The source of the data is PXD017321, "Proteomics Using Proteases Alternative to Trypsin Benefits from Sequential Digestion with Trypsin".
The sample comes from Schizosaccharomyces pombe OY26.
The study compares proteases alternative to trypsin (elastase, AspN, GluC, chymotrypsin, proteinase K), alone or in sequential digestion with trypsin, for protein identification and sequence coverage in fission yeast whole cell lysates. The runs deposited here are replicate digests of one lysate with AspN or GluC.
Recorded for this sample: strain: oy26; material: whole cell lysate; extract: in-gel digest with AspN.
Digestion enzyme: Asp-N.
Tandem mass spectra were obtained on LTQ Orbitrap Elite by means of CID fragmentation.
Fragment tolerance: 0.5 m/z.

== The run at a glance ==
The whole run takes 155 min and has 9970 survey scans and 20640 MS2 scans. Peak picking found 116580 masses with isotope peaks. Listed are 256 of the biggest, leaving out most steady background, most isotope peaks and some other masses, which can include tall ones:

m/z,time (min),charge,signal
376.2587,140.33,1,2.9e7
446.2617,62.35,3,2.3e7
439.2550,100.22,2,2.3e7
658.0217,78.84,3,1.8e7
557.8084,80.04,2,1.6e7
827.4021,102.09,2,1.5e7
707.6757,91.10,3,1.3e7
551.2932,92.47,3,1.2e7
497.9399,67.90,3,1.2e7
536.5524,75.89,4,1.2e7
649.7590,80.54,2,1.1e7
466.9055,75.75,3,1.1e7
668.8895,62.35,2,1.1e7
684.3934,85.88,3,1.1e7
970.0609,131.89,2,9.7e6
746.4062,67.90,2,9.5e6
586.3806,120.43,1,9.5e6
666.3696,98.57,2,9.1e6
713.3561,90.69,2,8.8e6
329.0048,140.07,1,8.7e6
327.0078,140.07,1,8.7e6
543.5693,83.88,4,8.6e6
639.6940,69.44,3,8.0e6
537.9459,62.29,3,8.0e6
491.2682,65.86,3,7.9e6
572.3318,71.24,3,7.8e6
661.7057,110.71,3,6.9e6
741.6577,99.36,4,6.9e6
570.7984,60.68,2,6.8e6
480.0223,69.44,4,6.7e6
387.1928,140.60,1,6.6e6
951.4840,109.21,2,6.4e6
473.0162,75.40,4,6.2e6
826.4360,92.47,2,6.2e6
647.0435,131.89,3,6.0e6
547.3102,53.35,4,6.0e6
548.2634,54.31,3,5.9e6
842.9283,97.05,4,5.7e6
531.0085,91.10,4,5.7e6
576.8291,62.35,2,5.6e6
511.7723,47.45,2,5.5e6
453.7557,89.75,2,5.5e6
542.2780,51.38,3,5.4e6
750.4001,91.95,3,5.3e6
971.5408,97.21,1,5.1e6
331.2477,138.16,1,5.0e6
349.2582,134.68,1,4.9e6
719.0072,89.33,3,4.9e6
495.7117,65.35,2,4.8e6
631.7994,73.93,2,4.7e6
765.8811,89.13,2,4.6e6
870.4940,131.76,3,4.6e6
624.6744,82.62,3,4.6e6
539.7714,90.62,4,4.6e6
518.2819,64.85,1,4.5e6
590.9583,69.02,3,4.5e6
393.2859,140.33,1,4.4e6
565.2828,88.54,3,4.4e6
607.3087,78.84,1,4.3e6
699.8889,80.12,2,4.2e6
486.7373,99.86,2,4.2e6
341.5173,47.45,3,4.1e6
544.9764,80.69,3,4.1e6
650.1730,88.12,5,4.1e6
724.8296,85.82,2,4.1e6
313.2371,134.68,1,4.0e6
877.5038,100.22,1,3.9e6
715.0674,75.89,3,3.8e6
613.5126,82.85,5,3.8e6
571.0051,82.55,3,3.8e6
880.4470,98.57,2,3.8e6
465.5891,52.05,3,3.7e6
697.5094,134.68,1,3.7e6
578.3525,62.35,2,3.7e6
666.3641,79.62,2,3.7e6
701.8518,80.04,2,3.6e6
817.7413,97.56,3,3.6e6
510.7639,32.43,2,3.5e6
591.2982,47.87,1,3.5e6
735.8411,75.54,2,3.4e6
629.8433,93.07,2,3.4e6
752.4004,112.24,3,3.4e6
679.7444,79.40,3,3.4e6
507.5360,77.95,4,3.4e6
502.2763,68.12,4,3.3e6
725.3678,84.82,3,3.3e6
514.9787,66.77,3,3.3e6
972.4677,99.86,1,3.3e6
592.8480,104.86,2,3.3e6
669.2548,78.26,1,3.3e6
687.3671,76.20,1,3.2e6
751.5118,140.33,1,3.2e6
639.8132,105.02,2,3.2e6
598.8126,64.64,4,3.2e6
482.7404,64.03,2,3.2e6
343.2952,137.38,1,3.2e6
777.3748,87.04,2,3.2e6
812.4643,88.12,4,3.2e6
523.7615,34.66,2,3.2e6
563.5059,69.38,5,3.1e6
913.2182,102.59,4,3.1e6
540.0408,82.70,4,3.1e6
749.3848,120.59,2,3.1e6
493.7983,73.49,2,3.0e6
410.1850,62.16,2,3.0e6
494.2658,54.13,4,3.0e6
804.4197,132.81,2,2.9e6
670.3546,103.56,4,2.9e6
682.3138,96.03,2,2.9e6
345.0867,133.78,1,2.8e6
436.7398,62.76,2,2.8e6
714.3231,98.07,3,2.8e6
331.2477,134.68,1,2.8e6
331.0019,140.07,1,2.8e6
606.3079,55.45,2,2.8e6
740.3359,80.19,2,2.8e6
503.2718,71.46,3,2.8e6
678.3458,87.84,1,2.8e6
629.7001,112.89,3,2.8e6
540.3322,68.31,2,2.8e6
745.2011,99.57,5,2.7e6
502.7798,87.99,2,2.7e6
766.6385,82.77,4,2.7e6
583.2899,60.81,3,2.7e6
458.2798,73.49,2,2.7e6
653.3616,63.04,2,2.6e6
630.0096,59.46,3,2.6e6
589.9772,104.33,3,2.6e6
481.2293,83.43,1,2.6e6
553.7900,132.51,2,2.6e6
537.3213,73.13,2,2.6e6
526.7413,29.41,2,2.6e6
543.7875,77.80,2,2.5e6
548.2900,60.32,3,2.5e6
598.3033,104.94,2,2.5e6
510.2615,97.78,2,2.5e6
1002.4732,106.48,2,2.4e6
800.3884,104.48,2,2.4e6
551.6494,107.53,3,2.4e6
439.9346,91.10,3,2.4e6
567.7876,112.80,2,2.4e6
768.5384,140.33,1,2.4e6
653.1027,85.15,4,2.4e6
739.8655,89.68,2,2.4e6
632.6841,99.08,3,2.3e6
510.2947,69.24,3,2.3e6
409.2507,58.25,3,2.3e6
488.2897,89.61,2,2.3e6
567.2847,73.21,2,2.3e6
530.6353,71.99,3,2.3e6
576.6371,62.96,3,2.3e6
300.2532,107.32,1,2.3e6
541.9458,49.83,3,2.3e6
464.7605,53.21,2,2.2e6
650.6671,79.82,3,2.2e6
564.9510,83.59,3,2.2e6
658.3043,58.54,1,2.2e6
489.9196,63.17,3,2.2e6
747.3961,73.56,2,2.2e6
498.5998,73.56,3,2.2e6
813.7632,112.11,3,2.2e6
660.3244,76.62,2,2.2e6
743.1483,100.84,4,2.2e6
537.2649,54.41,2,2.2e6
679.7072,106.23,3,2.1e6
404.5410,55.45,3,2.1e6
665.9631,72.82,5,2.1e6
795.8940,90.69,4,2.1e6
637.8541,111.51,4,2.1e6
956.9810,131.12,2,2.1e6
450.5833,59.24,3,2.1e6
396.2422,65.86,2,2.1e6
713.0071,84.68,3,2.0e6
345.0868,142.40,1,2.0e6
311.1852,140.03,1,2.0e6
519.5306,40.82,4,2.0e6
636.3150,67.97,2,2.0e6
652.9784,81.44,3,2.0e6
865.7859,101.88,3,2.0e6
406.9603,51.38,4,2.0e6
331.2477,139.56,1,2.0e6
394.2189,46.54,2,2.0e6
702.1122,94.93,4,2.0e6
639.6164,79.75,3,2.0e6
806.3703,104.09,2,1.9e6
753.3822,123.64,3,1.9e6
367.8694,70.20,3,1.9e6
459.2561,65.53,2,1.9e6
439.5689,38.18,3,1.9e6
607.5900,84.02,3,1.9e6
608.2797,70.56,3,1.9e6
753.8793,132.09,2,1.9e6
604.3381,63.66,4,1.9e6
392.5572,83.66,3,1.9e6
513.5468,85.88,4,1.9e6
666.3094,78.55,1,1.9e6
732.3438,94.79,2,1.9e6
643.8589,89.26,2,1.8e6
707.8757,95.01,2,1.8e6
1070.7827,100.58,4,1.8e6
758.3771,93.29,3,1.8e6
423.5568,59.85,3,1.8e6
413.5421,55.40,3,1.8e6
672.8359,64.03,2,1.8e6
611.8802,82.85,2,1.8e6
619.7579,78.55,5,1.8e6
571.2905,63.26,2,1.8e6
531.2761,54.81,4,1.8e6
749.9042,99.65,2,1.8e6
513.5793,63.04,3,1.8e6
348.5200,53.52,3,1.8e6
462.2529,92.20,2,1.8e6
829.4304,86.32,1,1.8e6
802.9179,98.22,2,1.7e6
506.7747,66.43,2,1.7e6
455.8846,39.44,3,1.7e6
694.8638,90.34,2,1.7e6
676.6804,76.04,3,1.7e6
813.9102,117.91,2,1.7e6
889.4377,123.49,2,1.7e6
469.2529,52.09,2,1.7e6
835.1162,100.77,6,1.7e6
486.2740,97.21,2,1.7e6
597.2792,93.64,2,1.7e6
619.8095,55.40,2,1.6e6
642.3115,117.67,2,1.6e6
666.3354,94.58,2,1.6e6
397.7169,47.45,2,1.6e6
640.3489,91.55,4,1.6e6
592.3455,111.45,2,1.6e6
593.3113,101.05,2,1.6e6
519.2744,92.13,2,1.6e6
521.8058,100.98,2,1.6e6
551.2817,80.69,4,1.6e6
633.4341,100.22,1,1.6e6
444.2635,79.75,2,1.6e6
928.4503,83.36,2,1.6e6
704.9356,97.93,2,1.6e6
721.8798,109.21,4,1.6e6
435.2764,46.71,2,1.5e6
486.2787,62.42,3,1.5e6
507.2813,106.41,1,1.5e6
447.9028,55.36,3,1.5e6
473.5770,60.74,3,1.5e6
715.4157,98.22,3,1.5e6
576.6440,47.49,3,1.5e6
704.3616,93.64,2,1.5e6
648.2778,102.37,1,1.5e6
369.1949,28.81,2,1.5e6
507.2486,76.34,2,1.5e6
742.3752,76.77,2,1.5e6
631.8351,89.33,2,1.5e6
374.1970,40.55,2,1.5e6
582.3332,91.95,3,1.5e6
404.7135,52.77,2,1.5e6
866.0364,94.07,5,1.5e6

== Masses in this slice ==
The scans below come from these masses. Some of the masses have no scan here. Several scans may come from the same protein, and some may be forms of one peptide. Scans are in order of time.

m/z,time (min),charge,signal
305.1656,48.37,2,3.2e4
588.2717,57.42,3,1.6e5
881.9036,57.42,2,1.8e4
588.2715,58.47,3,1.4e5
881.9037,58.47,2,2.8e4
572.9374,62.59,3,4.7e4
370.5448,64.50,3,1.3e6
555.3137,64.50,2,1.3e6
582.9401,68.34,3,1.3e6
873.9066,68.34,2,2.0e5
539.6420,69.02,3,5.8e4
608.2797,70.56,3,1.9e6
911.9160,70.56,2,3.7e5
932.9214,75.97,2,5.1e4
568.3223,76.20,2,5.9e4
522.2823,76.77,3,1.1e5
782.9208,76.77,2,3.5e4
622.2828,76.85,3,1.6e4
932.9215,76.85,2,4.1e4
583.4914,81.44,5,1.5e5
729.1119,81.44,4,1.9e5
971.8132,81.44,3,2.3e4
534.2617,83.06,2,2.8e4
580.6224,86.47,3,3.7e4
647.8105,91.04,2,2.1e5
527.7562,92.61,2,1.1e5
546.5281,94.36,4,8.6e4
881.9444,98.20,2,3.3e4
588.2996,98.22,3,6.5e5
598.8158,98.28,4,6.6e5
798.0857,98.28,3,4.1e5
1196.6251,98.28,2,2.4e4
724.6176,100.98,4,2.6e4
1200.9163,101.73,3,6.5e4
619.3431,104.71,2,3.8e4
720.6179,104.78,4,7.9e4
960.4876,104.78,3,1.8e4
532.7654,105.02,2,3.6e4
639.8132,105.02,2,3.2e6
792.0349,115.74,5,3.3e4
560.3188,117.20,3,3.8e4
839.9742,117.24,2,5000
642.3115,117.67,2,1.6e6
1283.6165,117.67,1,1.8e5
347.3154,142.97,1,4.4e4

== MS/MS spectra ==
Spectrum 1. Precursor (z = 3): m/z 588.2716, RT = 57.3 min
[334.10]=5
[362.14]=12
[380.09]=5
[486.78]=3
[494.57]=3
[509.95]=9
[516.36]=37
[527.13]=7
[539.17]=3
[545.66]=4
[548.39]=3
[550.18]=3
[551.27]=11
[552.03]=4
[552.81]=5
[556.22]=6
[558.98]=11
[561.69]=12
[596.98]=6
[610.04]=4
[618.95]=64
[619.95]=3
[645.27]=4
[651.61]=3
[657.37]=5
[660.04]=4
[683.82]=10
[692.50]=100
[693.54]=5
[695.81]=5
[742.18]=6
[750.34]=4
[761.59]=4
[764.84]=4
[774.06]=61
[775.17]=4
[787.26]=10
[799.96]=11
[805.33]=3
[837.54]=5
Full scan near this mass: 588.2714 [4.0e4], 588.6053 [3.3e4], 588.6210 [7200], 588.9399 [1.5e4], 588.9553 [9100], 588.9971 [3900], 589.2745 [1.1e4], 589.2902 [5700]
Sequences that fit:
  DTYFAM[+15.9949]GRGMQRAATA (85%)
  DTYFAMGRGM[+15.9949]QRAATA (5%)
Too few site-determining ions to place the modification firmly.
Fragment matches (best match): 692.50 -> y13^2; 618.95 -> y12^2; 774.06 -> y14^2; 516.36 -> y14^3; 362.14 -> b3-H2O; 558.98 -> b15^3; 683.82 -> y13-NH3^2 or y13-H2O^2; 787.26 -> b14^2 or y8-H2O; 509.95 -> y10^2; 527.13 -> b4; 380.09 -> b3; 837.54 -> b15^2; 805.33 -> y8

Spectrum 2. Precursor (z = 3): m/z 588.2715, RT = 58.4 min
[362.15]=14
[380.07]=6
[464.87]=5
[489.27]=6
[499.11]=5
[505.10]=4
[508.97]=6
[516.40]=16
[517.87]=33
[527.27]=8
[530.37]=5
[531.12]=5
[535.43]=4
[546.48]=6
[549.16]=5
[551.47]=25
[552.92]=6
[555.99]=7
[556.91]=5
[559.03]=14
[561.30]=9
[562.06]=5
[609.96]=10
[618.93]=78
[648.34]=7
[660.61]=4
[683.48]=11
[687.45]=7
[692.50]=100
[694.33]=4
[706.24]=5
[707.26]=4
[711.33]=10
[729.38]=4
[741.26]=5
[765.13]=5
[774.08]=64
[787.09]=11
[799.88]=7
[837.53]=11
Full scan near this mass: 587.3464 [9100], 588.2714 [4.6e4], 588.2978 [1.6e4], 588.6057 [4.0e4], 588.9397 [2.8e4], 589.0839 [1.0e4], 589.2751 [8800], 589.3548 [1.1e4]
The same precursor as scan 1. A modification may sit on another residue here, which would move the fragments between the two sites. Recurring here: scan 1's b3, b4, b15^2, b15^3, y12^2, y13^2, y14^2 and y14^3.
Sequences that fit:
  DTYFAMGRGM[+15.9949]QRAATA (85%)
Fragment matches: 692.50 -> y13^2; 618.93 -> y12^2; 774.08 -> y14^2; 517.87 -> y10^2; 516.40 -> y14^3; 559.03 -> b15^3; 362.15 -> b3-H2O; 837.53 -> b15^2; 787.09 -> b14^2; 683.48 -> y13-H2O^2; 711.33 -> b6-H2O; 609.96 -> y12-H2O^2; 527.27 -> b4; 380.07 -> b3; 729.38 -> b6

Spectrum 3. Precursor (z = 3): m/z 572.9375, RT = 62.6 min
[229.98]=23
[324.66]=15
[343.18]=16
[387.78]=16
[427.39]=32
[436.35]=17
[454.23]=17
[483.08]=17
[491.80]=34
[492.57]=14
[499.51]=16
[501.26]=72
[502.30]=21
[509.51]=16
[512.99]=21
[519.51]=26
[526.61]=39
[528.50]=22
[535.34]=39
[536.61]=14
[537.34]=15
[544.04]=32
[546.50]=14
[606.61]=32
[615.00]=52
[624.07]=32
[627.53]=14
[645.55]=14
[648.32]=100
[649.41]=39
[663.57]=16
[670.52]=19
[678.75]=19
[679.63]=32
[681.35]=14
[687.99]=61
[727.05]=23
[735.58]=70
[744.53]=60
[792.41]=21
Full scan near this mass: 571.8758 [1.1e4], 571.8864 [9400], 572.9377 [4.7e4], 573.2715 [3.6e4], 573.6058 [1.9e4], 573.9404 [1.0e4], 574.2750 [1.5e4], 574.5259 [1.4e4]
Sequences that fit:
  DNLKPENNGSFYRY (99%)
Fragment matches: 648.32 -> y4; 501.26 -> y3; 687.99 -> y11^2; 744.53 -> y12^2; 649.41 -> y4+i; 535.34 -> b10^2; 491.80 -> b9^2; 624.07 -> y10^2; 229.98 -> b2; 502.30 -> y3+i; 792.41 -> y6; 343.18 -> b3; 324.66 -> y4^2; 681.35 -> b12-H2O^2

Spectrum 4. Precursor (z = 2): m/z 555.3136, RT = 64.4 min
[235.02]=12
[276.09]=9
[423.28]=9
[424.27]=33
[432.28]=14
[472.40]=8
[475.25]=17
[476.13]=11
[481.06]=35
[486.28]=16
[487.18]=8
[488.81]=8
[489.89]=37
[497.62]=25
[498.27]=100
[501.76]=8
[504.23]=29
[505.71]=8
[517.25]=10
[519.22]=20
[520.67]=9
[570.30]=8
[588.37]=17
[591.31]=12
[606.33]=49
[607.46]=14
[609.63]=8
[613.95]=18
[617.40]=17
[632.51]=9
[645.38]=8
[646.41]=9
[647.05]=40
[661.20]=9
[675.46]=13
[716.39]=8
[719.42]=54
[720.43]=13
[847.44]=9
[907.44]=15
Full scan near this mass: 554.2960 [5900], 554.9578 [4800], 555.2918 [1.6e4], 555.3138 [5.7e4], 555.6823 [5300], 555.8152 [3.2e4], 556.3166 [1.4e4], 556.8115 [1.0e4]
Sequences that fit:
  DFKLSSTKAL (99%)
Fragment matches: 498.27 -> y9^2; 719.42 -> y7; 606.33 -> y6; 489.89 -> b9^2; 424.27 -> y8^2; 504.23 -> b4; 519.22 -> y5; 588.37 -> y6-H2O; 486.28 -> b4-H2O; 907.44 -> b8; 432.28 -> y4; 607.46 -> y6+i; 720.43 -> y7+i; 235.02 -> a2; 591.31 -> b5; 847.44 -> y8

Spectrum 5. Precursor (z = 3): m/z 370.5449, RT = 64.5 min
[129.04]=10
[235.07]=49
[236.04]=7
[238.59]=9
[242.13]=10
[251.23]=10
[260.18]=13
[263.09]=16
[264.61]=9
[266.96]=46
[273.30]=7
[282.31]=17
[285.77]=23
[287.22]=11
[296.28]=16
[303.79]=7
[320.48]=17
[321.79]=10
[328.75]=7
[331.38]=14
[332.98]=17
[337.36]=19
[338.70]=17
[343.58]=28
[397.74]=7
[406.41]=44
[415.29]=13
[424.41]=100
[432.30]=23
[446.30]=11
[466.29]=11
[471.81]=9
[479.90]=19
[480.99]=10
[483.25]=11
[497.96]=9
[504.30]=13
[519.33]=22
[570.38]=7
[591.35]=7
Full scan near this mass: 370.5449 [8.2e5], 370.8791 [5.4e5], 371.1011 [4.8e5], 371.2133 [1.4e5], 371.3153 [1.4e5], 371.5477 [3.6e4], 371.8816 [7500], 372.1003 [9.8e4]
Same neutral mass as scan 4, in a different charge state and at about the same time. Recurring here: that scan's b4, b5, y4, y5, y8^2 and y9^2.
Sequences that fit:
  DFKLSSTKAL (99%)
Fragment matches: 424.41 -> y8^2; 235.07 -> a2; 432.30 -> y4; 519.33 -> y5; 263.09 -> b2; 296.28 -> b5^2; 331.38 -> y3 or b6-NH3^2; 260.18 -> y5^2; 415.29 -> y4-NH3 or y8-H2O^2; 504.30 -> b4; 287.22 -> b5-H2O^2; 497.96 -> y9^2; 591.35 -> b5; 303.79 -> y6^2

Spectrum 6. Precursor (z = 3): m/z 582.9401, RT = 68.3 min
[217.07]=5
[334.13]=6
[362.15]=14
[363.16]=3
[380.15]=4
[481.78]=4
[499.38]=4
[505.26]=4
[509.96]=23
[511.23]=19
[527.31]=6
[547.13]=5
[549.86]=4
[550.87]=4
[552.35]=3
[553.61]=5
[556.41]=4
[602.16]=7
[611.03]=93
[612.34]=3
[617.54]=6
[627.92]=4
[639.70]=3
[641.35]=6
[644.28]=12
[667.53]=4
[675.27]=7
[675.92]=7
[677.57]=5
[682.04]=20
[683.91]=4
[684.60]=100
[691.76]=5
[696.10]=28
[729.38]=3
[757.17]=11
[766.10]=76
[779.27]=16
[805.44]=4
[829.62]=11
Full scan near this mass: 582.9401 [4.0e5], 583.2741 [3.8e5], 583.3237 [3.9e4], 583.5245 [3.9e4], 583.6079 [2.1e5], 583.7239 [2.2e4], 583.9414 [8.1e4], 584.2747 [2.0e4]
Compared with scan 2, this peptide measures about 15.99 Da lighter. Recurring here: that scan's b3, b4 and b6. Shifted by that mass, divided by the ion's charge: that scan's b14^2 to 779.27, b15^2 to 829.62, y10^2 to 509.96, y12^2 to 611.03, y13^2 to 684.60.
Sequences that fit:
  DTYFAMGRGMQRAATA (99%)
Fragment matches: 684.60 -> y13^2; 611.03 -> y12^2; 766.10 -> y14^2; 509.96 -> y10^2; 511.23 -> y14^3; 779.27 -> b14^2; 362.15 -> b3-H2O; 757.17 -> y14-H2O^2; 829.62 -> b15^2; 527.31 -> b4; 617.54 -> y6; 217.07 -> b2; 805.44 -> y8; 380.15 -> b3; 363.16 -> b3-H2O+i; 729.38 -> b6

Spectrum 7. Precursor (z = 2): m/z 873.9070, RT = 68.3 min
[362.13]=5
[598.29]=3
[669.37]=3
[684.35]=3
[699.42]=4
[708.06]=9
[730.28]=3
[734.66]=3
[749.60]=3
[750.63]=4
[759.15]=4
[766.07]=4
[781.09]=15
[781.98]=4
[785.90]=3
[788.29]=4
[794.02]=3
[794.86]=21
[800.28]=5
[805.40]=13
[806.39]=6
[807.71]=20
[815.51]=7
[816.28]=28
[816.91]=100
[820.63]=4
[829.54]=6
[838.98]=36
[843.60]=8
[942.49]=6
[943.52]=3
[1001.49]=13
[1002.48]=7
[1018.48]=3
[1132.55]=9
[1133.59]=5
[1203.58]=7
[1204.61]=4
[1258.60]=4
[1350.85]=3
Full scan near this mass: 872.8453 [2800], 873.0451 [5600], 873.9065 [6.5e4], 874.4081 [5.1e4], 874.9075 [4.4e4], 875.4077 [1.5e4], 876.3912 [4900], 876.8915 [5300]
Same neutral mass as scan 6, at another charge and at about the same time. Shared peaks include scan 6's y8, y13^2 and y14^2.
Sequences that fit:
  DTYFAMGRGMQRAATA (99%)
Fragment matches: 816.28 -> y15^2; 807.71 -> y15-H2O^2; 805.40 -> y8; 1001.49 -> y10-NH3; 1132.55 -> y11-NH3; 708.06 -> b12^2; 1203.58 -> y12-NH3; 1002.48 -> y10-NH3+i; 942.49 -> b8; 806.39 -> y8+i; 362.13 -> b3-H2O; 1133.59 -> y11-NH3+i; 766.07 -> y14^2; 1204.61 -> y12-NH3+i; 1258.60 -> b11; 788.29 -> y8-NH3; 1018.48 -> y10; 598.29 -> b5; 684.35 -> y13^2; 730.28 -> y7-H2O

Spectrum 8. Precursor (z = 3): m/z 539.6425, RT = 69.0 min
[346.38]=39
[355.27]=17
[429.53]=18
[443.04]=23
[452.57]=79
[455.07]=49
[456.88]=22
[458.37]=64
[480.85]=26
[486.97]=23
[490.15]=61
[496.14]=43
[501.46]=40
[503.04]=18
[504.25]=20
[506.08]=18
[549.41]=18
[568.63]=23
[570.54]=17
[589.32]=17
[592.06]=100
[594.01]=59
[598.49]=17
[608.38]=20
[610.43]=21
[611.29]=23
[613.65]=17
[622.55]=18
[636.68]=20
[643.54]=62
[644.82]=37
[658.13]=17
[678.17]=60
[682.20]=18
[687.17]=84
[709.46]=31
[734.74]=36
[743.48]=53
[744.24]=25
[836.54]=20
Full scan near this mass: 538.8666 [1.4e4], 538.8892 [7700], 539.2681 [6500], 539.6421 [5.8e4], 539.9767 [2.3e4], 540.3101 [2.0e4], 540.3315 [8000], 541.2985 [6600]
Sequences that fit:
  DRIPKVPENHVSLI (99%)
Fragment matches: 687.17 -> b12^2; 643.54 -> b11^2; 594.01 -> b10^2; 743.48 -> b13^2; 455.07 -> y8^2; 501.46 -> y13^3; 709.46 -> b6; 568.63 -> y10^2 or y5; 610.43 -> b5; 504.25 -> y9^2; 429.53 -> b11^3; 355.27 -> b6^2

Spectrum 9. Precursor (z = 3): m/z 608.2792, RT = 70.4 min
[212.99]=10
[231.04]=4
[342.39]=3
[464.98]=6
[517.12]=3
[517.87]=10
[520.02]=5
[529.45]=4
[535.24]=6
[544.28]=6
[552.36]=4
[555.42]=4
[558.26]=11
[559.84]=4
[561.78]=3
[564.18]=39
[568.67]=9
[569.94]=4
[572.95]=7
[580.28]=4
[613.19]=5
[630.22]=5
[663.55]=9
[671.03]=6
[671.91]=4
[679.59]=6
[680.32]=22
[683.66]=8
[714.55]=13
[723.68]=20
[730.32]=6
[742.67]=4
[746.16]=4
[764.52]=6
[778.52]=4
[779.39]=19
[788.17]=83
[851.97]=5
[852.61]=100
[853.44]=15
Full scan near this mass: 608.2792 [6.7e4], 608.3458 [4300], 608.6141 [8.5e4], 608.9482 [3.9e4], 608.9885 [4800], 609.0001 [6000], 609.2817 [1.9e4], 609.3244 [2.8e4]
Sequences that fit:
  DSNYHFLRPEVSEET (99%)
Fragment matches: 852.61 -> b14^2; 788.17 -> b13^2; 564.18 -> y5; 680.32 -> b11^2; 723.68 -> b12^2; 714.55 -> b12-H2O^2; 663.55 -> y11-H2O^2; 568.67 -> b14^3; 630.22 -> b10^2; 231.04 -> y2-H2O; 746.16 -> b6-H2O; 517.12 -> b8^2

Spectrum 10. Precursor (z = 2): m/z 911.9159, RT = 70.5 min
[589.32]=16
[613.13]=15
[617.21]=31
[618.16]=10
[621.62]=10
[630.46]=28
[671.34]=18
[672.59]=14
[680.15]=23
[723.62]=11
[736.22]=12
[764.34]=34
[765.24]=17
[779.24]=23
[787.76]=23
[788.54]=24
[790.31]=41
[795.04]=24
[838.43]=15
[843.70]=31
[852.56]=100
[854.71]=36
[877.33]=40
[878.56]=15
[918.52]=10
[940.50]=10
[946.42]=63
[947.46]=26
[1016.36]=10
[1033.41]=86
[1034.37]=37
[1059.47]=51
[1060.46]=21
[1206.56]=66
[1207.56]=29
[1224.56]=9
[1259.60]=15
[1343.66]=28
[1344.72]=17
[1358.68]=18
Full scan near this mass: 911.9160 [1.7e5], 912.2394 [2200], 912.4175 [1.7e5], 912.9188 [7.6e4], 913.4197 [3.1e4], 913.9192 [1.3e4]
Sequences that fit:
  DSNYHFLRPEVSEET (99%)
Fragment matches: 852.56 -> b14^2; 1033.41 -> b8; 1206.56 -> y10; 946.42 -> y8; 1059.47 -> y9; 790.31 -> y7; 877.33 -> b7; 1034.37 -> b8+i; 854.71 -> y14^2; 764.34 -> b6; 617.21 -> b5; 1207.56 -> y10+i; 630.46 -> b10^2; 1343.66 -> y11; 947.46 -> y8+i; 1060.46 -> y9+i; 1358.68 -> b11; 1344.72 -> y11+i; 765.24 -> b6+i; 1259.60 -> b10; 672.59 -> y11^2; 736.22 -> a6; 1016.36 -> b8-NH3; 618.16 -> b5+i

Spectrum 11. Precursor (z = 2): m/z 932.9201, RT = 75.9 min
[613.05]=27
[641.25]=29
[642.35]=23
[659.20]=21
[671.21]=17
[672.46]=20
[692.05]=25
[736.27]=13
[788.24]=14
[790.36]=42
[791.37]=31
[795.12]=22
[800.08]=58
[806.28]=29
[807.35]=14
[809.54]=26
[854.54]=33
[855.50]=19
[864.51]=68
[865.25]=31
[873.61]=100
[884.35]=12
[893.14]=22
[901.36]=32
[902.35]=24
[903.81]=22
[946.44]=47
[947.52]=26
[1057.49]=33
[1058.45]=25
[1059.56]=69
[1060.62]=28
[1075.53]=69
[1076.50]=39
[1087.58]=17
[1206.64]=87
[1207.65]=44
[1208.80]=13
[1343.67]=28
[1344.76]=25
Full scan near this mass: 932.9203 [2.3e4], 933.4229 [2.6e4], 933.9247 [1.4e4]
Compared with scan 10, the neutral mass is about 42.01 Da heavier. Shared peaks include that scan's y7, y8, y9, y10, y11, y11^2 and y14^2. Moved by the same mass, divided by the ion's charge: that scan's b5 to 659.20, b6 to 806.28, b8 to 1075.53, b14^2 to 873.61.
Sequences that fit:
  [+42.0106]-DSNYHFLRPEVSEET (85%)
Fragment matches: 873.61 -> b14^2; 1206.64 -> y10; 1059.56 -> y9; 1075.53 -> b8; 946.44 -> y8; 1207.65 -> y10+i; 790.36 -> y7; 1076.50 -> b8+i; 854.54 -> y14^2; 1057.49 -> b8-H2O; 901.36 -> b7-H2O; 806.28 -> b6; 641.25 -> b5-H2O; 1343.67 -> y11; 1060.62 -> y9+i; 947.52 -> y8+i; 1344.76 -> y11+i; 659.20 -> b5; 672.46 -> y11^2; 788.24 -> b6-H2O; 807.35 -> b6+i

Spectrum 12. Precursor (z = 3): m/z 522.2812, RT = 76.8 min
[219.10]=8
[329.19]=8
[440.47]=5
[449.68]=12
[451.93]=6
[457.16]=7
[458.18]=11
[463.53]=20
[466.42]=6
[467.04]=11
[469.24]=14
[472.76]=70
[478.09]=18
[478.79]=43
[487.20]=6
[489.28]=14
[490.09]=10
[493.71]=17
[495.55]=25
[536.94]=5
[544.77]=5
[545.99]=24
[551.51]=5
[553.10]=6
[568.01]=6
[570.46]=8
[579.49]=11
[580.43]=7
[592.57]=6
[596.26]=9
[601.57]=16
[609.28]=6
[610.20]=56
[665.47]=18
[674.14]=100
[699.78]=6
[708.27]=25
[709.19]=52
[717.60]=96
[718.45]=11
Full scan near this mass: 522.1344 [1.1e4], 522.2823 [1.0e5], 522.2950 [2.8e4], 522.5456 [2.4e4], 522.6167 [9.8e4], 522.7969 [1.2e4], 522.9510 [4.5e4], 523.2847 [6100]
Sequences that fit:
  DTKLYERALQQSL (99%)
Fragment matches: 674.14 -> b11^2; 717.60 -> b12^2; 472.76 -> y8^2; 610.20 -> b10^2; 478.79 -> b12^3; 545.99 -> b9^2; 489.28 -> b8^2; 449.68 -> b11^3; 458.18 -> b4 or y4-NH3; 219.10 -> y2; 329.19 -> y3-H2O; 457.16 -> y4-H2O; 536.94 -> b9-H2O^2

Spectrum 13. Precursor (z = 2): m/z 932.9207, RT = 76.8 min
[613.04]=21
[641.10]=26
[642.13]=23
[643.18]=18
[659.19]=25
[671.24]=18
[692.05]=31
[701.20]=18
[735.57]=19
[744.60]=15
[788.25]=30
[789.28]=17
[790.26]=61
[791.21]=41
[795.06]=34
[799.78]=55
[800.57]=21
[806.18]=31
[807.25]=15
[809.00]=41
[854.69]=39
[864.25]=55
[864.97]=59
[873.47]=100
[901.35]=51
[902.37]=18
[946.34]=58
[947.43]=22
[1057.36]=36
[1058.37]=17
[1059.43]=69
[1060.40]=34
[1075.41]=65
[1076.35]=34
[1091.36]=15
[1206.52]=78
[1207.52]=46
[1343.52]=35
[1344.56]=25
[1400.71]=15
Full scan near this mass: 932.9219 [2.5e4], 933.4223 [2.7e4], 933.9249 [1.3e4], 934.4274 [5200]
The same precursor as scan 11. The peaks in common include scan 11's b6, b8, b14^2, y7, y8, y9, y10 and y11.
Sequences that fit:
  [+42.0106]-DSNYHFLRPEVSEET (85%)
Fragment matches: 873.47 -> b14^2; 1206.52 -> y10; 1059.43 -> y9; 1075.41 -> b8; 790.26 -> y7; 946.34 -> y8; 1207.52 -> y10+i; 791.21 -> y7+i; 809.00 -> b13^2; 1057.36 -> b8-H2O; 1343.52 -> y11; 1076.35 -> b8+i; 1060.40 -> y9+i; 806.18 -> b6; 788.25 -> b6-H2O; 641.10 -> b5-H2O; 659.19 -> b5; 1344.56 -> y11+i; 947.43 -> y8+i; 1400.71 -> b11; 807.25 -> b6+i

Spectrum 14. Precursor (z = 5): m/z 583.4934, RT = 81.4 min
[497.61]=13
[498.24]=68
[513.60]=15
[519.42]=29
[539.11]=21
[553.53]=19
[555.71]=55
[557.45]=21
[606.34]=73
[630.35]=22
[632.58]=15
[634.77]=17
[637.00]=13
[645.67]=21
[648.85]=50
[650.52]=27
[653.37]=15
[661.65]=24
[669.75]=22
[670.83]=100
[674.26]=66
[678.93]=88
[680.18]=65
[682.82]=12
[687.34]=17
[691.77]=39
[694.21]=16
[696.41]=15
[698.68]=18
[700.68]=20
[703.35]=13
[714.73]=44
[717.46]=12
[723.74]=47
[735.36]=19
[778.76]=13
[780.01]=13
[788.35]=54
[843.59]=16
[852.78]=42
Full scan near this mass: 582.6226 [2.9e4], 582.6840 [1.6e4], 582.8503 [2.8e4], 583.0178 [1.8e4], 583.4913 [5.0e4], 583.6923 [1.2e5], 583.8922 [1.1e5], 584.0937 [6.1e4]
Relative to scan 9, the neutral mass is about 1090.61 Da heavier. The peaks in common include scan 9's b10^2, b12^2, b13^2 and b14^2.
Sequences that fit:
  DSNYHFLRPEVSEETDFKLSSTKAL (90%)
Fragment matches: 670.83 -> y12^2; 606.34 -> y6; 788.35 -> b13^2; 723.74 -> b12^2; 852.78 -> b14^2; 519.42 -> y5 or y14^3; 630.35 -> b10^2

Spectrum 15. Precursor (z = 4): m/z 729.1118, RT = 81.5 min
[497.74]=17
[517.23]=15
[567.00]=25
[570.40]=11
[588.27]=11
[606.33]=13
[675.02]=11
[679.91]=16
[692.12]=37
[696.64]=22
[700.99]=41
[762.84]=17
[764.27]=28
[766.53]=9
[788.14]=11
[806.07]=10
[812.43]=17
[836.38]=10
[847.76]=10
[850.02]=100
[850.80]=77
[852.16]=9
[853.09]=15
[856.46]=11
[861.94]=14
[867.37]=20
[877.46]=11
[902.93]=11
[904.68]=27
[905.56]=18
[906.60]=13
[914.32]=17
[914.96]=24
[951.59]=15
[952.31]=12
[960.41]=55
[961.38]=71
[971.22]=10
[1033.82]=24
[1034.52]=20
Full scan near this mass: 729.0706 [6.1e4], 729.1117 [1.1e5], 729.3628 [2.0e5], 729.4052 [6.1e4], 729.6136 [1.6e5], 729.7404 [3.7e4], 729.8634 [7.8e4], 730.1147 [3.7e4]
Sequences that fit:
  DSNYHFLRPEVSEETDFKLSSTKAL (99%)
Fragment matches: 960.41 -> b16^2; 764.27 -> b6; 904.68 -> y23^3 or b23^3; 679.91 -> b11^2 or y18^3; 517.23 -> b8^2; 951.59 -> b16-H2O^2; 606.33 -> y6; 877.46 -> b7; 788.14 -> b13^2; 902.93 -> b15^2

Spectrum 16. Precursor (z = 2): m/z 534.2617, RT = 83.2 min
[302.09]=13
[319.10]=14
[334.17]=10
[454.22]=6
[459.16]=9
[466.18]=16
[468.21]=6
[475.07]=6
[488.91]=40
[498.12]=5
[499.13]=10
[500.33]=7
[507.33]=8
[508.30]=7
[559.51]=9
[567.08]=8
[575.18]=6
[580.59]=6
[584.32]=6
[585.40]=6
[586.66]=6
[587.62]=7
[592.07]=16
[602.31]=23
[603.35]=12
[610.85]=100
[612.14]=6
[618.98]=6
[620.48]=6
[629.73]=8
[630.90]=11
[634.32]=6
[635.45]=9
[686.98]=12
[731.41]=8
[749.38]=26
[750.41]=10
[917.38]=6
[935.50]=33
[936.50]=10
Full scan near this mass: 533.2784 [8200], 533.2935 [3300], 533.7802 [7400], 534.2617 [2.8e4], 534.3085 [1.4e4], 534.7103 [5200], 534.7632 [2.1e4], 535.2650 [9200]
Sequences that fit:
  DGSKTLFWN (99%)
Fragment matches: 935.50 -> b8; 749.38 -> b7; 602.31 -> b6; 466.18 -> y3; 319.10 -> y2; 302.09 -> y2-NH3; 603.35 -> b6+i; 936.50 -> b8+i; 750.41 -> b7+i; 731.41 -> b7-H2O; 585.40 -> b6-NH3; 584.32 -> b6-H2O; 917.38 -> b8-H2O

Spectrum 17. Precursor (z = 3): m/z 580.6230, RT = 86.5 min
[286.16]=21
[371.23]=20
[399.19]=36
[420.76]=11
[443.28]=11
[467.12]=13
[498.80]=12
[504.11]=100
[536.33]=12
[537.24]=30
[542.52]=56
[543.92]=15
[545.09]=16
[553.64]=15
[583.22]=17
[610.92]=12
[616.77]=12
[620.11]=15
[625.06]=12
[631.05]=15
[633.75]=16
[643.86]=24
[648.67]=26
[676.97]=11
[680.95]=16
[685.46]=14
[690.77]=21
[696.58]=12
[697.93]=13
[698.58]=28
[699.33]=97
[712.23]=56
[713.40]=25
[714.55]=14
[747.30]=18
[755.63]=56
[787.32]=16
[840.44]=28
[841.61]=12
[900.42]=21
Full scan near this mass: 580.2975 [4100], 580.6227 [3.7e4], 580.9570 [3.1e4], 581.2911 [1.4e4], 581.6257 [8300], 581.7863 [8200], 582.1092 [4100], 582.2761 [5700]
Sequences that fit:
  DDITRWLKENRYM (99%)
Fragment matches: 504.11 -> y11^3; 699.33 -> y10^2; 712.23 -> y5; 755.63 -> y11^2; 542.52 -> y12^3; 840.44 -> y6; 713.40 -> y5+i; 900.42 -> b7; 583.22 -> y4; 787.32 -> b6; 841.61 -> y6+i; 420.76 -> y6^2

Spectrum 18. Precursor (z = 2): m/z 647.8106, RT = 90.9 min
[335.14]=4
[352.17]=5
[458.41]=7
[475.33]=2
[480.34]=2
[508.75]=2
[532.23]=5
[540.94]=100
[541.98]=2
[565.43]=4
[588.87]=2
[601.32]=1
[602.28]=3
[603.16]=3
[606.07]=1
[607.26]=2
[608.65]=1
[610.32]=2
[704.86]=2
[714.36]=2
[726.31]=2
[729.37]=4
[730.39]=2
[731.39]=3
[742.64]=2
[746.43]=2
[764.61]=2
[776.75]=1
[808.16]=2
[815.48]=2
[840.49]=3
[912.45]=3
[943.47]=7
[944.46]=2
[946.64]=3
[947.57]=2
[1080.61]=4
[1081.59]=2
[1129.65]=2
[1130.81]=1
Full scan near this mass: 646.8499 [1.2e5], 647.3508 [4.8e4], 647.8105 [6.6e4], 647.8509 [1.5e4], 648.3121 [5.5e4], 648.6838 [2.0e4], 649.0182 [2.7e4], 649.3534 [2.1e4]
Sequences that fit:
  DVPAGEM[+15.9949]VKWF (99%)
Fragment matches: 540.94 -> y9^2; 943.47 -> b9; 352.17 -> y2; 565.43 -> b10^2; 1080.61 -> y9; 912.45 -> y7; 815.48 -> b8; 944.46 -> b9+i; 726.31 -> y5; 480.34 -> y3; 1081.59 -> y9+i

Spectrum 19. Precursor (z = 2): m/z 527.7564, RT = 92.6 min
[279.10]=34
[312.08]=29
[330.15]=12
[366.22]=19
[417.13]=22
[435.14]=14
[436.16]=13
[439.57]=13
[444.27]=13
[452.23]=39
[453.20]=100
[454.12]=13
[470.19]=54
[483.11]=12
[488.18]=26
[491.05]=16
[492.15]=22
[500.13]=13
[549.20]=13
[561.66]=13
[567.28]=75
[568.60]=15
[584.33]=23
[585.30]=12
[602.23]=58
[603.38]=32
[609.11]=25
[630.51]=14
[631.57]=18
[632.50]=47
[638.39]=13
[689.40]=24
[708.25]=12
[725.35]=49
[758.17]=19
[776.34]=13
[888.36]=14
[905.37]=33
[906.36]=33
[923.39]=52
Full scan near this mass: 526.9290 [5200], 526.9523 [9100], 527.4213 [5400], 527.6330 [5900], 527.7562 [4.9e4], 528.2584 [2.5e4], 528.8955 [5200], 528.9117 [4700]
Sequences that fit:
  DTISANSSFI (99%)
Fragment matches: 453.20 -> y4; 567.28 -> y5; 602.23 -> b6; 470.19 -> b5-H2O; 923.39 -> b9; 725.35 -> y7; 279.10 -> y2; 906.36 -> b9-NH3; 905.37 -> b9-H2O; 312.08 -> b3-H2O; 488.18 -> b5; 689.40 -> b7; 584.33 -> b6-H2O; 417.13 -> b4; 366.22 -> y3; 454.12 -> y4+i; 549.20 -> y5-H2O; 776.34 -> b8; 638.39 -> y6; 708.25 -> y7-NH3; 330.15 -> b3

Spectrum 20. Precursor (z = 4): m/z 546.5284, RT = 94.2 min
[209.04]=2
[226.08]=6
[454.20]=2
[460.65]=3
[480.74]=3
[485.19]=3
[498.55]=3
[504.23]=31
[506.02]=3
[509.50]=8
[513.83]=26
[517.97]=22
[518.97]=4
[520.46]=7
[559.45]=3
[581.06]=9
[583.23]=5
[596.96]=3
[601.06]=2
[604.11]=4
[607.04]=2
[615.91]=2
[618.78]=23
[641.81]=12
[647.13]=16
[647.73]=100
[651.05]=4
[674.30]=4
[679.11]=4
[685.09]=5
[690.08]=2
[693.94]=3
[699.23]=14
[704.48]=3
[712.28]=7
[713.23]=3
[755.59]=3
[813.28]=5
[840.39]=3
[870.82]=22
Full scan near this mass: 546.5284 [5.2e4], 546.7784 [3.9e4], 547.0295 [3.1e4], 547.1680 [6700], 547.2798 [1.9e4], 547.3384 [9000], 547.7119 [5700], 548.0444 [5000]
Relative to scan 17, the neutral mass is about 443.24 Da heavier. Recurring here: that scan's y4, y5, y6, y10^2, y11^2 and y11^3.
Sequences that fit:
  DKSLDDITRWLKENRYM (99%)
Fragment matches: 504.23 -> y11^3; 513.83 -> b9-H2O^2; 870.82 -> y13^2; 699.23 -> y10^2; 581.06 -> y13^3; 712.28 -> y5; 583.23 -> y4; 674.30 -> b6; 840.39 -> y6; 559.45 -> b5; 713.23 -> y5+i; 755.59 -> y11^2; 615.91 -> b10^2

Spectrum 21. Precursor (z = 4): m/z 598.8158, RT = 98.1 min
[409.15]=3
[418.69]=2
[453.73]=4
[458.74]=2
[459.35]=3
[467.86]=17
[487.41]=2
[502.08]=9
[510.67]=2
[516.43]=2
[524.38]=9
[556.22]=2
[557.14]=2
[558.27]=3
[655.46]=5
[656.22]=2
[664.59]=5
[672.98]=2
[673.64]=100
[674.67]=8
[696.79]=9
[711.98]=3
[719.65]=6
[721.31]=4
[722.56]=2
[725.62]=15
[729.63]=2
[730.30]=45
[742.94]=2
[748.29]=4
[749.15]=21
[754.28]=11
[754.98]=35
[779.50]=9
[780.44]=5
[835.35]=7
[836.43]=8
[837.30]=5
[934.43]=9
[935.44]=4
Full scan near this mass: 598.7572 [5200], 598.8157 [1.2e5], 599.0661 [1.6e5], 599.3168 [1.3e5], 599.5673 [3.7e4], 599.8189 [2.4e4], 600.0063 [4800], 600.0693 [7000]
Sequences that fit:
  DHSFSFNVIPPRYRLSGLSSL (90%)
Fragment matches: 673.64 -> y12^2; 730.30 -> y13^2; 467.86 -> b8^2; 725.62 -> b19^3; 934.43 -> b8; 524.38 -> b9^2; 779.50 -> y14^2; 696.79 -> b18^3; 836.43 -> y15^2; 835.35 -> b7; 721.31 -> b6; 935.44 -> b8+i; 556.22 -> b5-H2O

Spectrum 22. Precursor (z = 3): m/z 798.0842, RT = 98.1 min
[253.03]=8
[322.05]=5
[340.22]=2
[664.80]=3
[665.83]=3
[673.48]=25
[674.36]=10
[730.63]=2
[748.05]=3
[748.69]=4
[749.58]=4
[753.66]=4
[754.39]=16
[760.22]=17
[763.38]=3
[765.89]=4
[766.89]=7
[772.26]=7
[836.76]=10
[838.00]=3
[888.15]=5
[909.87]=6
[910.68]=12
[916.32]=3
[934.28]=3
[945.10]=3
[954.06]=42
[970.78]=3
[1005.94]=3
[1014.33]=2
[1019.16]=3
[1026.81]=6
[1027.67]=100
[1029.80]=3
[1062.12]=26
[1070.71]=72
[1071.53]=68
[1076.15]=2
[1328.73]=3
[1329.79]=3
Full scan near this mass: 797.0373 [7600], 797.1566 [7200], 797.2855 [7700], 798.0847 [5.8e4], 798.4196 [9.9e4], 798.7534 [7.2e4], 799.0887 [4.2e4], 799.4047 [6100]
Same neutral mass as scan 21, in a different charge state and at about the same time. Recurring here: that scan's b8, y12^2 and y15^2.
Sequences that fit:
  DHSFSFNVIPPRYRLSGLSSL (90%)
Fragment matches: 1070.71 -> y19^2; 673.48 -> y12^2; 760.22 -> y20^3; 754.39 -> b20^3 or y20-NH3^3; 836.76 -> y15^2; 253.03 -> b2; 909.87 -> y16^2; 322.05 -> b3-H2O; 1328.73 -> y12-NH3; 934.28 -> b8; 916.32 -> b8-H2O; 1329.79 -> y12-NH3+i; 340.22 -> b3

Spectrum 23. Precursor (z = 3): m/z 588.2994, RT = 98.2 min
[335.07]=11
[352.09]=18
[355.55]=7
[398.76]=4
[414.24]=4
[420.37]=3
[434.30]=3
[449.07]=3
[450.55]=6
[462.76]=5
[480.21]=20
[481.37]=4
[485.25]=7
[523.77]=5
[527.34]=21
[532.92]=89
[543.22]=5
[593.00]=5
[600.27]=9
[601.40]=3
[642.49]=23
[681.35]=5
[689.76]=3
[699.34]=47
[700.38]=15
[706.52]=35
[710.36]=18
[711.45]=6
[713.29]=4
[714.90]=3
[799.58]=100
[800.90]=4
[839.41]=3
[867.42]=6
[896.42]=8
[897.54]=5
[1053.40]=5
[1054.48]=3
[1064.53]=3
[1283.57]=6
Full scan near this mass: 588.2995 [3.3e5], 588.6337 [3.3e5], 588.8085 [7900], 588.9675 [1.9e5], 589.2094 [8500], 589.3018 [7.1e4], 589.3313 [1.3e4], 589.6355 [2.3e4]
Relative to scan 18, this peptide measures about 468.27 Da heavier. Recurring here: scan 18's y2 and y3. Moved by the same mass, divided by the ion's charge: that scan's b8 to 1283.57 (b13 here), b10^2 to 799.58 (b15^2 here).
Sequences that fit:
  DKAAVDVPAGEMVKWF (99%)
Fragment matches: 799.58 -> b15^2; 532.92 -> y9^2; 699.34 -> b7; 706.52 -> b14^2; 642.49 -> b13^2; 527.34 -> b11^2; 480.21 -> y3; 352.09 -> y2; 710.36 -> y5; 700.38 -> b7+i; 335.07 -> y2-NH3; 600.27 -> b6; 896.42 -> y7; 485.25 -> b5; 711.45 -> y5+i; 1283.57 -> b13; 867.42 -> b9; 593.00 -> b12^2; 462.76 -> b10^2; 523.77 -> y9-H2O^2; 681.35 -> b7-H2O; 1053.40 -> b11; 897.54 -> y7+i; 481.37 -> y3+i; 398.76 -> b8^2; 434.30 -> b9^2; 839.41 -> y6; 420.37 -> y6^2; 601.40 -> b6+i; 1064.53 -> y9; 1054.48 -> b11+i

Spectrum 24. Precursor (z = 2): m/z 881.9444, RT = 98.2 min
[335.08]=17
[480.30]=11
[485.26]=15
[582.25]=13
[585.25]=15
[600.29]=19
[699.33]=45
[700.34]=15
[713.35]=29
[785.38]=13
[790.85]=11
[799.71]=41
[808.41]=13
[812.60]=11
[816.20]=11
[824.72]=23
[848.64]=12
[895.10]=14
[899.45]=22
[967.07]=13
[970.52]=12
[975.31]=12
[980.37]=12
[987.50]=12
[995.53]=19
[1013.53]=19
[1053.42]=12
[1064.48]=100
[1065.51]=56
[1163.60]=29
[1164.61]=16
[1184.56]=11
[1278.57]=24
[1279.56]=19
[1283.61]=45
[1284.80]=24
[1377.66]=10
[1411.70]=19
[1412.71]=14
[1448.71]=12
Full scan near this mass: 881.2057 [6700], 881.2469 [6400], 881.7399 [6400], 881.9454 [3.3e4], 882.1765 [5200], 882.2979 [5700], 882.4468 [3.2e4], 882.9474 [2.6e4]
The same neutral mass as scan 23, at another charge and at about the same time. Recurring here: that scan's b5, b6, b7, b11, b13, b15^2, y3 and y9.
Sequences that fit:
  DKAAVDVPAGEMVKWF (99%)
Fragment matches: 1064.48 -> y9; 1065.51 -> y9+i; 699.33 -> b7; 1283.61 -> b13; 799.71 -> b15^2; 1163.60 -> y10; 1284.80 -> b13+i; 1278.57 -> y11; 824.72 -> y15^2; 1411.70 -> b14; 600.29 -> b6; 1279.56 -> y11+i; 335.08 -> y2-NH3; 1164.61 -> y10+i; 485.26 -> b5; 700.34 -> b7+i; 1412.71 -> b14+i; 582.25 -> b6-H2O; 1053.42 -> b11; 1448.71 -> y13; 1184.56 -> b12; 480.30 -> y3; 1377.66 -> y12

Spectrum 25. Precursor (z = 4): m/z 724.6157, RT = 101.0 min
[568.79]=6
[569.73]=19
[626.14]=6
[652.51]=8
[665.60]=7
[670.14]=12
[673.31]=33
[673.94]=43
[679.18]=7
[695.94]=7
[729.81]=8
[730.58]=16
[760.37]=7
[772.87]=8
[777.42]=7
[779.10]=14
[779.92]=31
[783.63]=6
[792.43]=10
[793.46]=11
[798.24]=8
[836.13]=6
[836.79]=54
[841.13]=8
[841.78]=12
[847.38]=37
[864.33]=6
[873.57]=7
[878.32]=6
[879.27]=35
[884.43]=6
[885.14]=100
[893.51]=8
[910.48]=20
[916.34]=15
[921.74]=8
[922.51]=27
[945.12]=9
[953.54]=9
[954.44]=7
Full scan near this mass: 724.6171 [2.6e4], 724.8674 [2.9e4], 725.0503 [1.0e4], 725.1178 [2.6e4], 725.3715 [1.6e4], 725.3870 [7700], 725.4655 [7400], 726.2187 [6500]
Relative to scan 21, the neutral mass is about 503.20 Da heavier. Shared peaks include that scan's y12^2, y14^2 and y15^2.
Sequences that fit:
  DQIM[+15.9949]DHSFSFNVIPPRYRLSGLSSL (99%)
Fragment matches: 885.14 -> y23^3; 836.79 -> y15^2; 847.38 -> y22^3; 673.31 -> y12^2; 779.92 -> y14^2; 922.51 -> b24^3; 910.48 -> y16^2; 670.14 -> b11^2; 953.54 -> y17^2

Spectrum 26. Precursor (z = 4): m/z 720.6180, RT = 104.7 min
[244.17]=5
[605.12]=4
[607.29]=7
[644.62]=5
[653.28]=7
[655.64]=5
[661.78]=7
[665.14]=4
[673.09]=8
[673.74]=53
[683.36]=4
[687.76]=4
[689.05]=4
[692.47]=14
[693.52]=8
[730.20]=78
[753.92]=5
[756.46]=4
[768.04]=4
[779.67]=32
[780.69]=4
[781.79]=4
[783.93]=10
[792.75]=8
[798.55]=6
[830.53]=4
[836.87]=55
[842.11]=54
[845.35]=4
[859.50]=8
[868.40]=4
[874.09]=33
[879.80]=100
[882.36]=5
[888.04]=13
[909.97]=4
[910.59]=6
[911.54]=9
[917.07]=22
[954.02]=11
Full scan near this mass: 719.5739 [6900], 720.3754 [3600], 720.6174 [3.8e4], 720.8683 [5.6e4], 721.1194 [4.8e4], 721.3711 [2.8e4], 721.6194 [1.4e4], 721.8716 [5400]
Compared with scan 25, this peptide measures about 15.99 Da lighter. The peaks in common include scan 25's y12^2, y14^2, y15^2 and y17^2. Moved by the same mass, divided by the ion's charge: scan 25's b11^2 to 661.78, b24^3 to 917.07, y22^3 to 842.11, y23^3 to 879.80.
Sequences that fit:
  DQIMDHSFSFNVIPPRYRLSGLSSL (99%)
Fragment matches: 879.80 -> y23^3; 730.20 -> y13^2; 836.87 -> y15^2; 842.11 -> y22^3; 673.74 -> y12^2; 779.67 -> y14^2; 917.07 -> b24^3; 888.04 -> b23^3; 954.02 -> y17^2; 661.78 -> b11^2; 244.17 -> b2; 768.04 -> b13^2; 909.97 -> y16^2

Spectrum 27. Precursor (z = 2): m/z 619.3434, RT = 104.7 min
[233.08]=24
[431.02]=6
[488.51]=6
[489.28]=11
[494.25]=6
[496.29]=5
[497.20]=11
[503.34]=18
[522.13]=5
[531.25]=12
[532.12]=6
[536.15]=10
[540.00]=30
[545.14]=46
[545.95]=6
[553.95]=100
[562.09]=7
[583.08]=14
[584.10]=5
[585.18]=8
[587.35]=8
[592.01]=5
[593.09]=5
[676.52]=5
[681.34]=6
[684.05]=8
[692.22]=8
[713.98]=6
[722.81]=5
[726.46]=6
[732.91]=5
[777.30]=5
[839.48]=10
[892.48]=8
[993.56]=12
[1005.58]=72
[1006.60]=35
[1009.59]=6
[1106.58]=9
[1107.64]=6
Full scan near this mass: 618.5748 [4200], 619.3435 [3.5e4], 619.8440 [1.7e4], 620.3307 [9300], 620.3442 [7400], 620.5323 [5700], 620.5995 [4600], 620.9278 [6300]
Sequences that fit:
  DLGLLHENITL (99%)
Fragment matches: 553.95 -> b10^2; 1005.58 -> b9; 1006.60 -> b9+i; 233.08 -> y2; 503.34 -> b9^2; 839.48 -> y7; 1106.58 -> b10; 892.48 -> b8; 562.09 -> y10^2; 726.46 -> y6; 1107.64 -> b10+i; 1009.59 -> y9; 496.29 -> y9-H2O^2

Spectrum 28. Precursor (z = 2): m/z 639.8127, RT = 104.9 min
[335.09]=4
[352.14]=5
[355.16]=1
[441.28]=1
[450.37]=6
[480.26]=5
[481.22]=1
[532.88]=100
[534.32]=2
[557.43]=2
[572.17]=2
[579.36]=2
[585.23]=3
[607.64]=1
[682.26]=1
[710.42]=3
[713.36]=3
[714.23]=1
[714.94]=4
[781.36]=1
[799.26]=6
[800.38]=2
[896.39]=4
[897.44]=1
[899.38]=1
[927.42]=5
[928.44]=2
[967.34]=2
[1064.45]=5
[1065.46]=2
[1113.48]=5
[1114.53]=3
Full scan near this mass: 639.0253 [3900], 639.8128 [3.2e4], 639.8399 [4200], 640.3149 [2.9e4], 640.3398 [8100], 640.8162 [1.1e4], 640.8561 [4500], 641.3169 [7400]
Against scan 18, the neutral mass is about 16.00 Da lighter. Shared peaks include scan 18's y2 and y3. Shifted by that mass: that scan's b8 to 799.26, b9 to 927.42, y5 to 710.42, y7 to 896.39, y9 to 1064.45.
Sequences that fit:
  DVPAGEMVKWF (99%)
Fragment matches: 532.88 -> y9^2; 799.26 -> b8; 480.26 -> y3; 352.14 -> y2; 1064.45 -> y9; 1113.48 -> b10; 927.42 -> b9; 335.09 -> y2-NH3; 896.39 -> y7; 710.42 -> y5; 1114.53 -> b10+i; 928.44 -> b9+i; 1065.46 -> y9+i; 579.36 -> y4; 800.38 -> b8+i; 897.44 -> y7+i; 481.22 -> y3+i; 682.26 -> b7-H2O

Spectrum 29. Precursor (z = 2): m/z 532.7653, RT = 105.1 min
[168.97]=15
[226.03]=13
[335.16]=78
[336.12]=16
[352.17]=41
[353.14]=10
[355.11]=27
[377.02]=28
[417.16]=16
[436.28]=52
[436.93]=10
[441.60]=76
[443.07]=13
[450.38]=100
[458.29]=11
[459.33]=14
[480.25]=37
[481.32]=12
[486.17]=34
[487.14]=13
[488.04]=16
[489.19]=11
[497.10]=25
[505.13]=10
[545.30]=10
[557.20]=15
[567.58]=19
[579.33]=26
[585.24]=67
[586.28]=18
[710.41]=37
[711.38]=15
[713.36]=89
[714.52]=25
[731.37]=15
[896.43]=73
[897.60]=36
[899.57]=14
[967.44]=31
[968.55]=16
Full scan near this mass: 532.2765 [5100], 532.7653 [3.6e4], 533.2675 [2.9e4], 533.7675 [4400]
Against scan 28, the neutral mass is about 214.09 Da lighter. The two peak together, so the shorter may have broken off the longer in the ion source. The peaks in common include scan 28's y2, y3, y4, y5 and y7. Moved by the same mass: scan 28's b8 to 585.24 (b6 here), b9 to 713.36 (b7 here), b10 to 899.57 (b8 here).
Sequences that fit:
  PAGEMVKWF (99%)
Fragment matches: 450.38 -> b8^2; 713.36 -> b7; 896.43 -> y7; 585.24 -> b6; 352.17 -> y2; 710.41 -> y5; 480.25 -> y3; 897.60 -> y7+i; 486.17 -> b5; 967.44 -> y8; 355.11 -> b4; 579.33 -> y4; 714.52 -> b7+i; 586.28 -> b6+i; 968.55 -> y8+i; 168.97 -> b2; 711.38 -> y5+i; 899.57 -> b8; 226.03 -> b3; 487.14 -> b5+i; 481.32 -> y3+i; 353.14 -> y2+i

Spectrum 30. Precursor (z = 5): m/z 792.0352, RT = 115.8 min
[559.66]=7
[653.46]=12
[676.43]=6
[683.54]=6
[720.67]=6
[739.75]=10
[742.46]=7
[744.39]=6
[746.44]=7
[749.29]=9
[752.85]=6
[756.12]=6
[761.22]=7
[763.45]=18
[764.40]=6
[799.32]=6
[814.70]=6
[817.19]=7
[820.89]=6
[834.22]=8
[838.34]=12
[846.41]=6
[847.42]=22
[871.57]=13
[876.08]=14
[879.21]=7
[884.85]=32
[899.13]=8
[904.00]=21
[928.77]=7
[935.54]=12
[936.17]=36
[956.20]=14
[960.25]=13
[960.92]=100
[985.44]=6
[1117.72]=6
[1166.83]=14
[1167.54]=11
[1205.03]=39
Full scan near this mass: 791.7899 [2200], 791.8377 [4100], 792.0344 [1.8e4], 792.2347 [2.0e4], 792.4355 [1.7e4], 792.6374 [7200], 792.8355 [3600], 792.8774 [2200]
Sequences that fit:
  DAIKKFTETSPEMLTYLKKVTIIPEESVSSMLKVV via the M+1 peak (90%)
Fragment matches: 884.85 -> b23^3; 763.45 -> y7; 1166.83 -> b31^3; 960.25 -> b25^3; 739.75 -> b13^2; 746.44 -> y7-NH3; 676.43 -> y6; 764.40 -> y7+i

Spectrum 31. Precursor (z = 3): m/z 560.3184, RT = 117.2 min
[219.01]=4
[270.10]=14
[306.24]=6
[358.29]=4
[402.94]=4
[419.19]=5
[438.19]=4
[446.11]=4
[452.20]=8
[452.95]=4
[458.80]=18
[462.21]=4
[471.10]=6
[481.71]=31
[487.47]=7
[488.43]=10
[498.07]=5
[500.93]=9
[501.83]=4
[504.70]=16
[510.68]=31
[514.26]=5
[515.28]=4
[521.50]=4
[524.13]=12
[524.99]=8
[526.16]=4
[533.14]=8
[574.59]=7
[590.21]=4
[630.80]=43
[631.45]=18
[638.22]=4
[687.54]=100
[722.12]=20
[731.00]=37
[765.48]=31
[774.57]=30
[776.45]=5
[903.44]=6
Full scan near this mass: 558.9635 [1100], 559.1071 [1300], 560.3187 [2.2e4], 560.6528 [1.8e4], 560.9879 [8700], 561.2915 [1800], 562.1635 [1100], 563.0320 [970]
Sequences that fit:
  DKGKFEVVPFLLSSL (95%)
Fragment matches: 687.54 -> b12^2; 630.80 -> b11^2; 731.00 -> b13^2; 765.48 -> b14-H2O^2; 774.57 -> b14^2; 722.12 -> b13-H2O^2; 458.80 -> b12^3; 500.93 -> b9^2; 452.20 -> b8^2; 903.44 -> b8; 306.24 -> y3; 776.45 -> y7; 419.19 -> y4; 514.26 -> y5-H2O; 402.94 -> b7^2; 219.01 -> y2

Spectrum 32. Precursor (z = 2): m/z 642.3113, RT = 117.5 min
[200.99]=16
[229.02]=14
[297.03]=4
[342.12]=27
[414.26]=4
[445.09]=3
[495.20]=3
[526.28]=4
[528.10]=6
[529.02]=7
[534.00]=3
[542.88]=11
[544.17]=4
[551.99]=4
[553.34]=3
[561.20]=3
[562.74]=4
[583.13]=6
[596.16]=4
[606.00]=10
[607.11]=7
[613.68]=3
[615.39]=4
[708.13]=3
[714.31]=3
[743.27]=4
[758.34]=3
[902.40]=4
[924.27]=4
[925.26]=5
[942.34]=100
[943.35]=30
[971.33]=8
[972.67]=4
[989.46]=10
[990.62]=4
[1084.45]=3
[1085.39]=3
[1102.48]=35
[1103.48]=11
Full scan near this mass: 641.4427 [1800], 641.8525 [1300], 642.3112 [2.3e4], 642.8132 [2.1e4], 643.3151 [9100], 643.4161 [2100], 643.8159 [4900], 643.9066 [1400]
Sequences that fit:
  DIIPSNDFSLY (99%)
Fragment matches: 942.34 -> y8; 1102.48 -> b10; 943.35 -> y8+i; 342.12 -> b3; 200.99 -> a2; 229.02 -> b2; 1103.48 -> b10+i; 989.46 -> b9; 971.33 -> b9-H2O; 925.26 -> y8-NH3; 902.40 -> b8; 526.28 -> b5; 924.27 -> y8-H2O; 990.62 -> b9+i; 1085.39 -> b10-NH3; 1084.45 -> b10-H2O; 758.34 -> y6

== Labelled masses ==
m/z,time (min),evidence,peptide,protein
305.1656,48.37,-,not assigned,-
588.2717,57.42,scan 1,DTYFAM[+15.9949]GRGMQRAATA (site uncertain),met26
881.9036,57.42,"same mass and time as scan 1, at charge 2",DTYFAM[+15.9949]GRGMQRAATA (site uncertain),met26
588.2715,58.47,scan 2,DTYFAMGRGM[+15.9949]QRAATA,met26
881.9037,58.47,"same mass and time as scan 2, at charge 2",DTYFAMGRGM[+15.9949]QRAATA,met26
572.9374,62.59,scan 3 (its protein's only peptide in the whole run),DNLKPENNGSFYRY,SPCC663.09c (rests on one peptide)
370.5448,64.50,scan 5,DFKLSSTKAL,met26
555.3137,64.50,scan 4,DFKLSSTKAL,met26
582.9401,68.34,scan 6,DTYFAMGRGMQRAATA,met26
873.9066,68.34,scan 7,DTYFAMGRGMQRAATA,met26
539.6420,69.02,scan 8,DRIPKVPENHVSLI,SPBC12C2.03c
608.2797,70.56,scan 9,DSNYHFLRPEVSEET,met26
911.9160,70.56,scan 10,DSNYHFLRPEVSEET,met26
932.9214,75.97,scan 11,[+42.0106]-DSNYHFLRPEVSEET,met26
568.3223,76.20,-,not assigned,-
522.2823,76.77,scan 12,DTKLYERALQQSL,ape1
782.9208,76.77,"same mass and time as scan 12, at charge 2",DTKLYERALQQSL,ape1
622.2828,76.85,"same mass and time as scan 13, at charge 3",[+42.0106]-DSNYHFLRPEVSEET,met26
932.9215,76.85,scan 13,[+42.0106]-DSNYHFLRPEVSEET,met26
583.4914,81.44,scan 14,DSNYHFLRPEVSEETDFKLSSTKAL,met26
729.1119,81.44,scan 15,DSNYHFLRPEVSEETDFKLSSTKAL,met26
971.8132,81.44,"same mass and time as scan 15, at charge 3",DSNYHFLRPEVSEETDFKLSSTKAL,met26
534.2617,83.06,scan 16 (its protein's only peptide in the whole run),DGSKTLFWN,cox13 (rests on one peptide)
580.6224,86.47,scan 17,DDITRWLKENRYM,ape1
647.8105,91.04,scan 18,DVPAGEM[+15.9949]VKWF,met26
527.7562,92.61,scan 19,DTISANSSFI,ape1
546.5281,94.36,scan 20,DKSLDDITRWLKENRYM,ape1
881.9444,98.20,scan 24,DKAAVDVPAGEMVKWF,met26
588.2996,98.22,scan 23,DKAAVDVPAGEMVKWF,met26
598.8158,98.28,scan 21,DHSFSFNVIPPRYRLSGLSSL,met26
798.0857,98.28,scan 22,DHSFSFNVIPPRYRLSGLSSL,met26
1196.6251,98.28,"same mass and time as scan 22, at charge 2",DHSFSFNVIPPRYRLSGLSSL,met26
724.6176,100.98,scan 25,DQIM[+15.9949]DHSFSFNVIPPRYRLSGLSSL,met26
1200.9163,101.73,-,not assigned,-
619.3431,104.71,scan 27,DLGLLHENITL,SPBC12C2.03c
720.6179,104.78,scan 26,DQIMDHSFSFNVIPPRYRLSGLSSL,met26
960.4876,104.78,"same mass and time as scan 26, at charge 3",DQIMDHSFSFNVIPPRYRLSGLSSL,met26
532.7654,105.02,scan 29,PAGEMVKWF,met26
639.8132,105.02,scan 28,DVPAGEMVKWF,met26
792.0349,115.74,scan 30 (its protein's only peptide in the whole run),DAIKKFTETSPEMLTYLKKVTIIPEESVSSMLKVV via the M+1 peak,SPCC663.09c (rests on one peptide)
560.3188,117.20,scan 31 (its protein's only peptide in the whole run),DKGKFEVVPFLLSSL,mtr4 (rests on one peptide)
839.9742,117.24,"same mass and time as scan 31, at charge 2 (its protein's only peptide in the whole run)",DKGKFEVVPFLLSSL,mtr4 (rests on one peptide)
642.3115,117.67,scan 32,DIIPSNDFSLY,met26
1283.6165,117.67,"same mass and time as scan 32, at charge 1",DIIPSNDFSLY,met26
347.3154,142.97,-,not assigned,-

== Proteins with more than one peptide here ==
- Scans 1, 2, 4, 5, 6, 7, 9, 10, 11, 13, 14, 15, 18, 21, 22, 23, 24, 25, 26, 28, 29 and 32: 10 peptides of Probable 5-methyltetrahydropteroyltriglutamate--homocysteine methyltransferase (met26, Q9UT19). These scans cover residues 56-148 of its 764 residues.
- Scans 3 and 30: 2 peptides of Uncharacterized oxidoreductase C663.09c (SPCC663.09c, Q7Z9I2). These scans cover residues 198-246 of its 253 residues.
- Scans 8 and 27: 2 peptides of Uncharacterized FAD-binding protein C12C2.03c (SPBC12C2.03c, Q09744). These scans cover residues 78-102 of its 571 residues.
- Scans 12, 17, 19 and 20: 4 peptides of Aminopeptidase 1 (ape1, Q9USX1). These scans cover residues 843-882 of its 882 residues.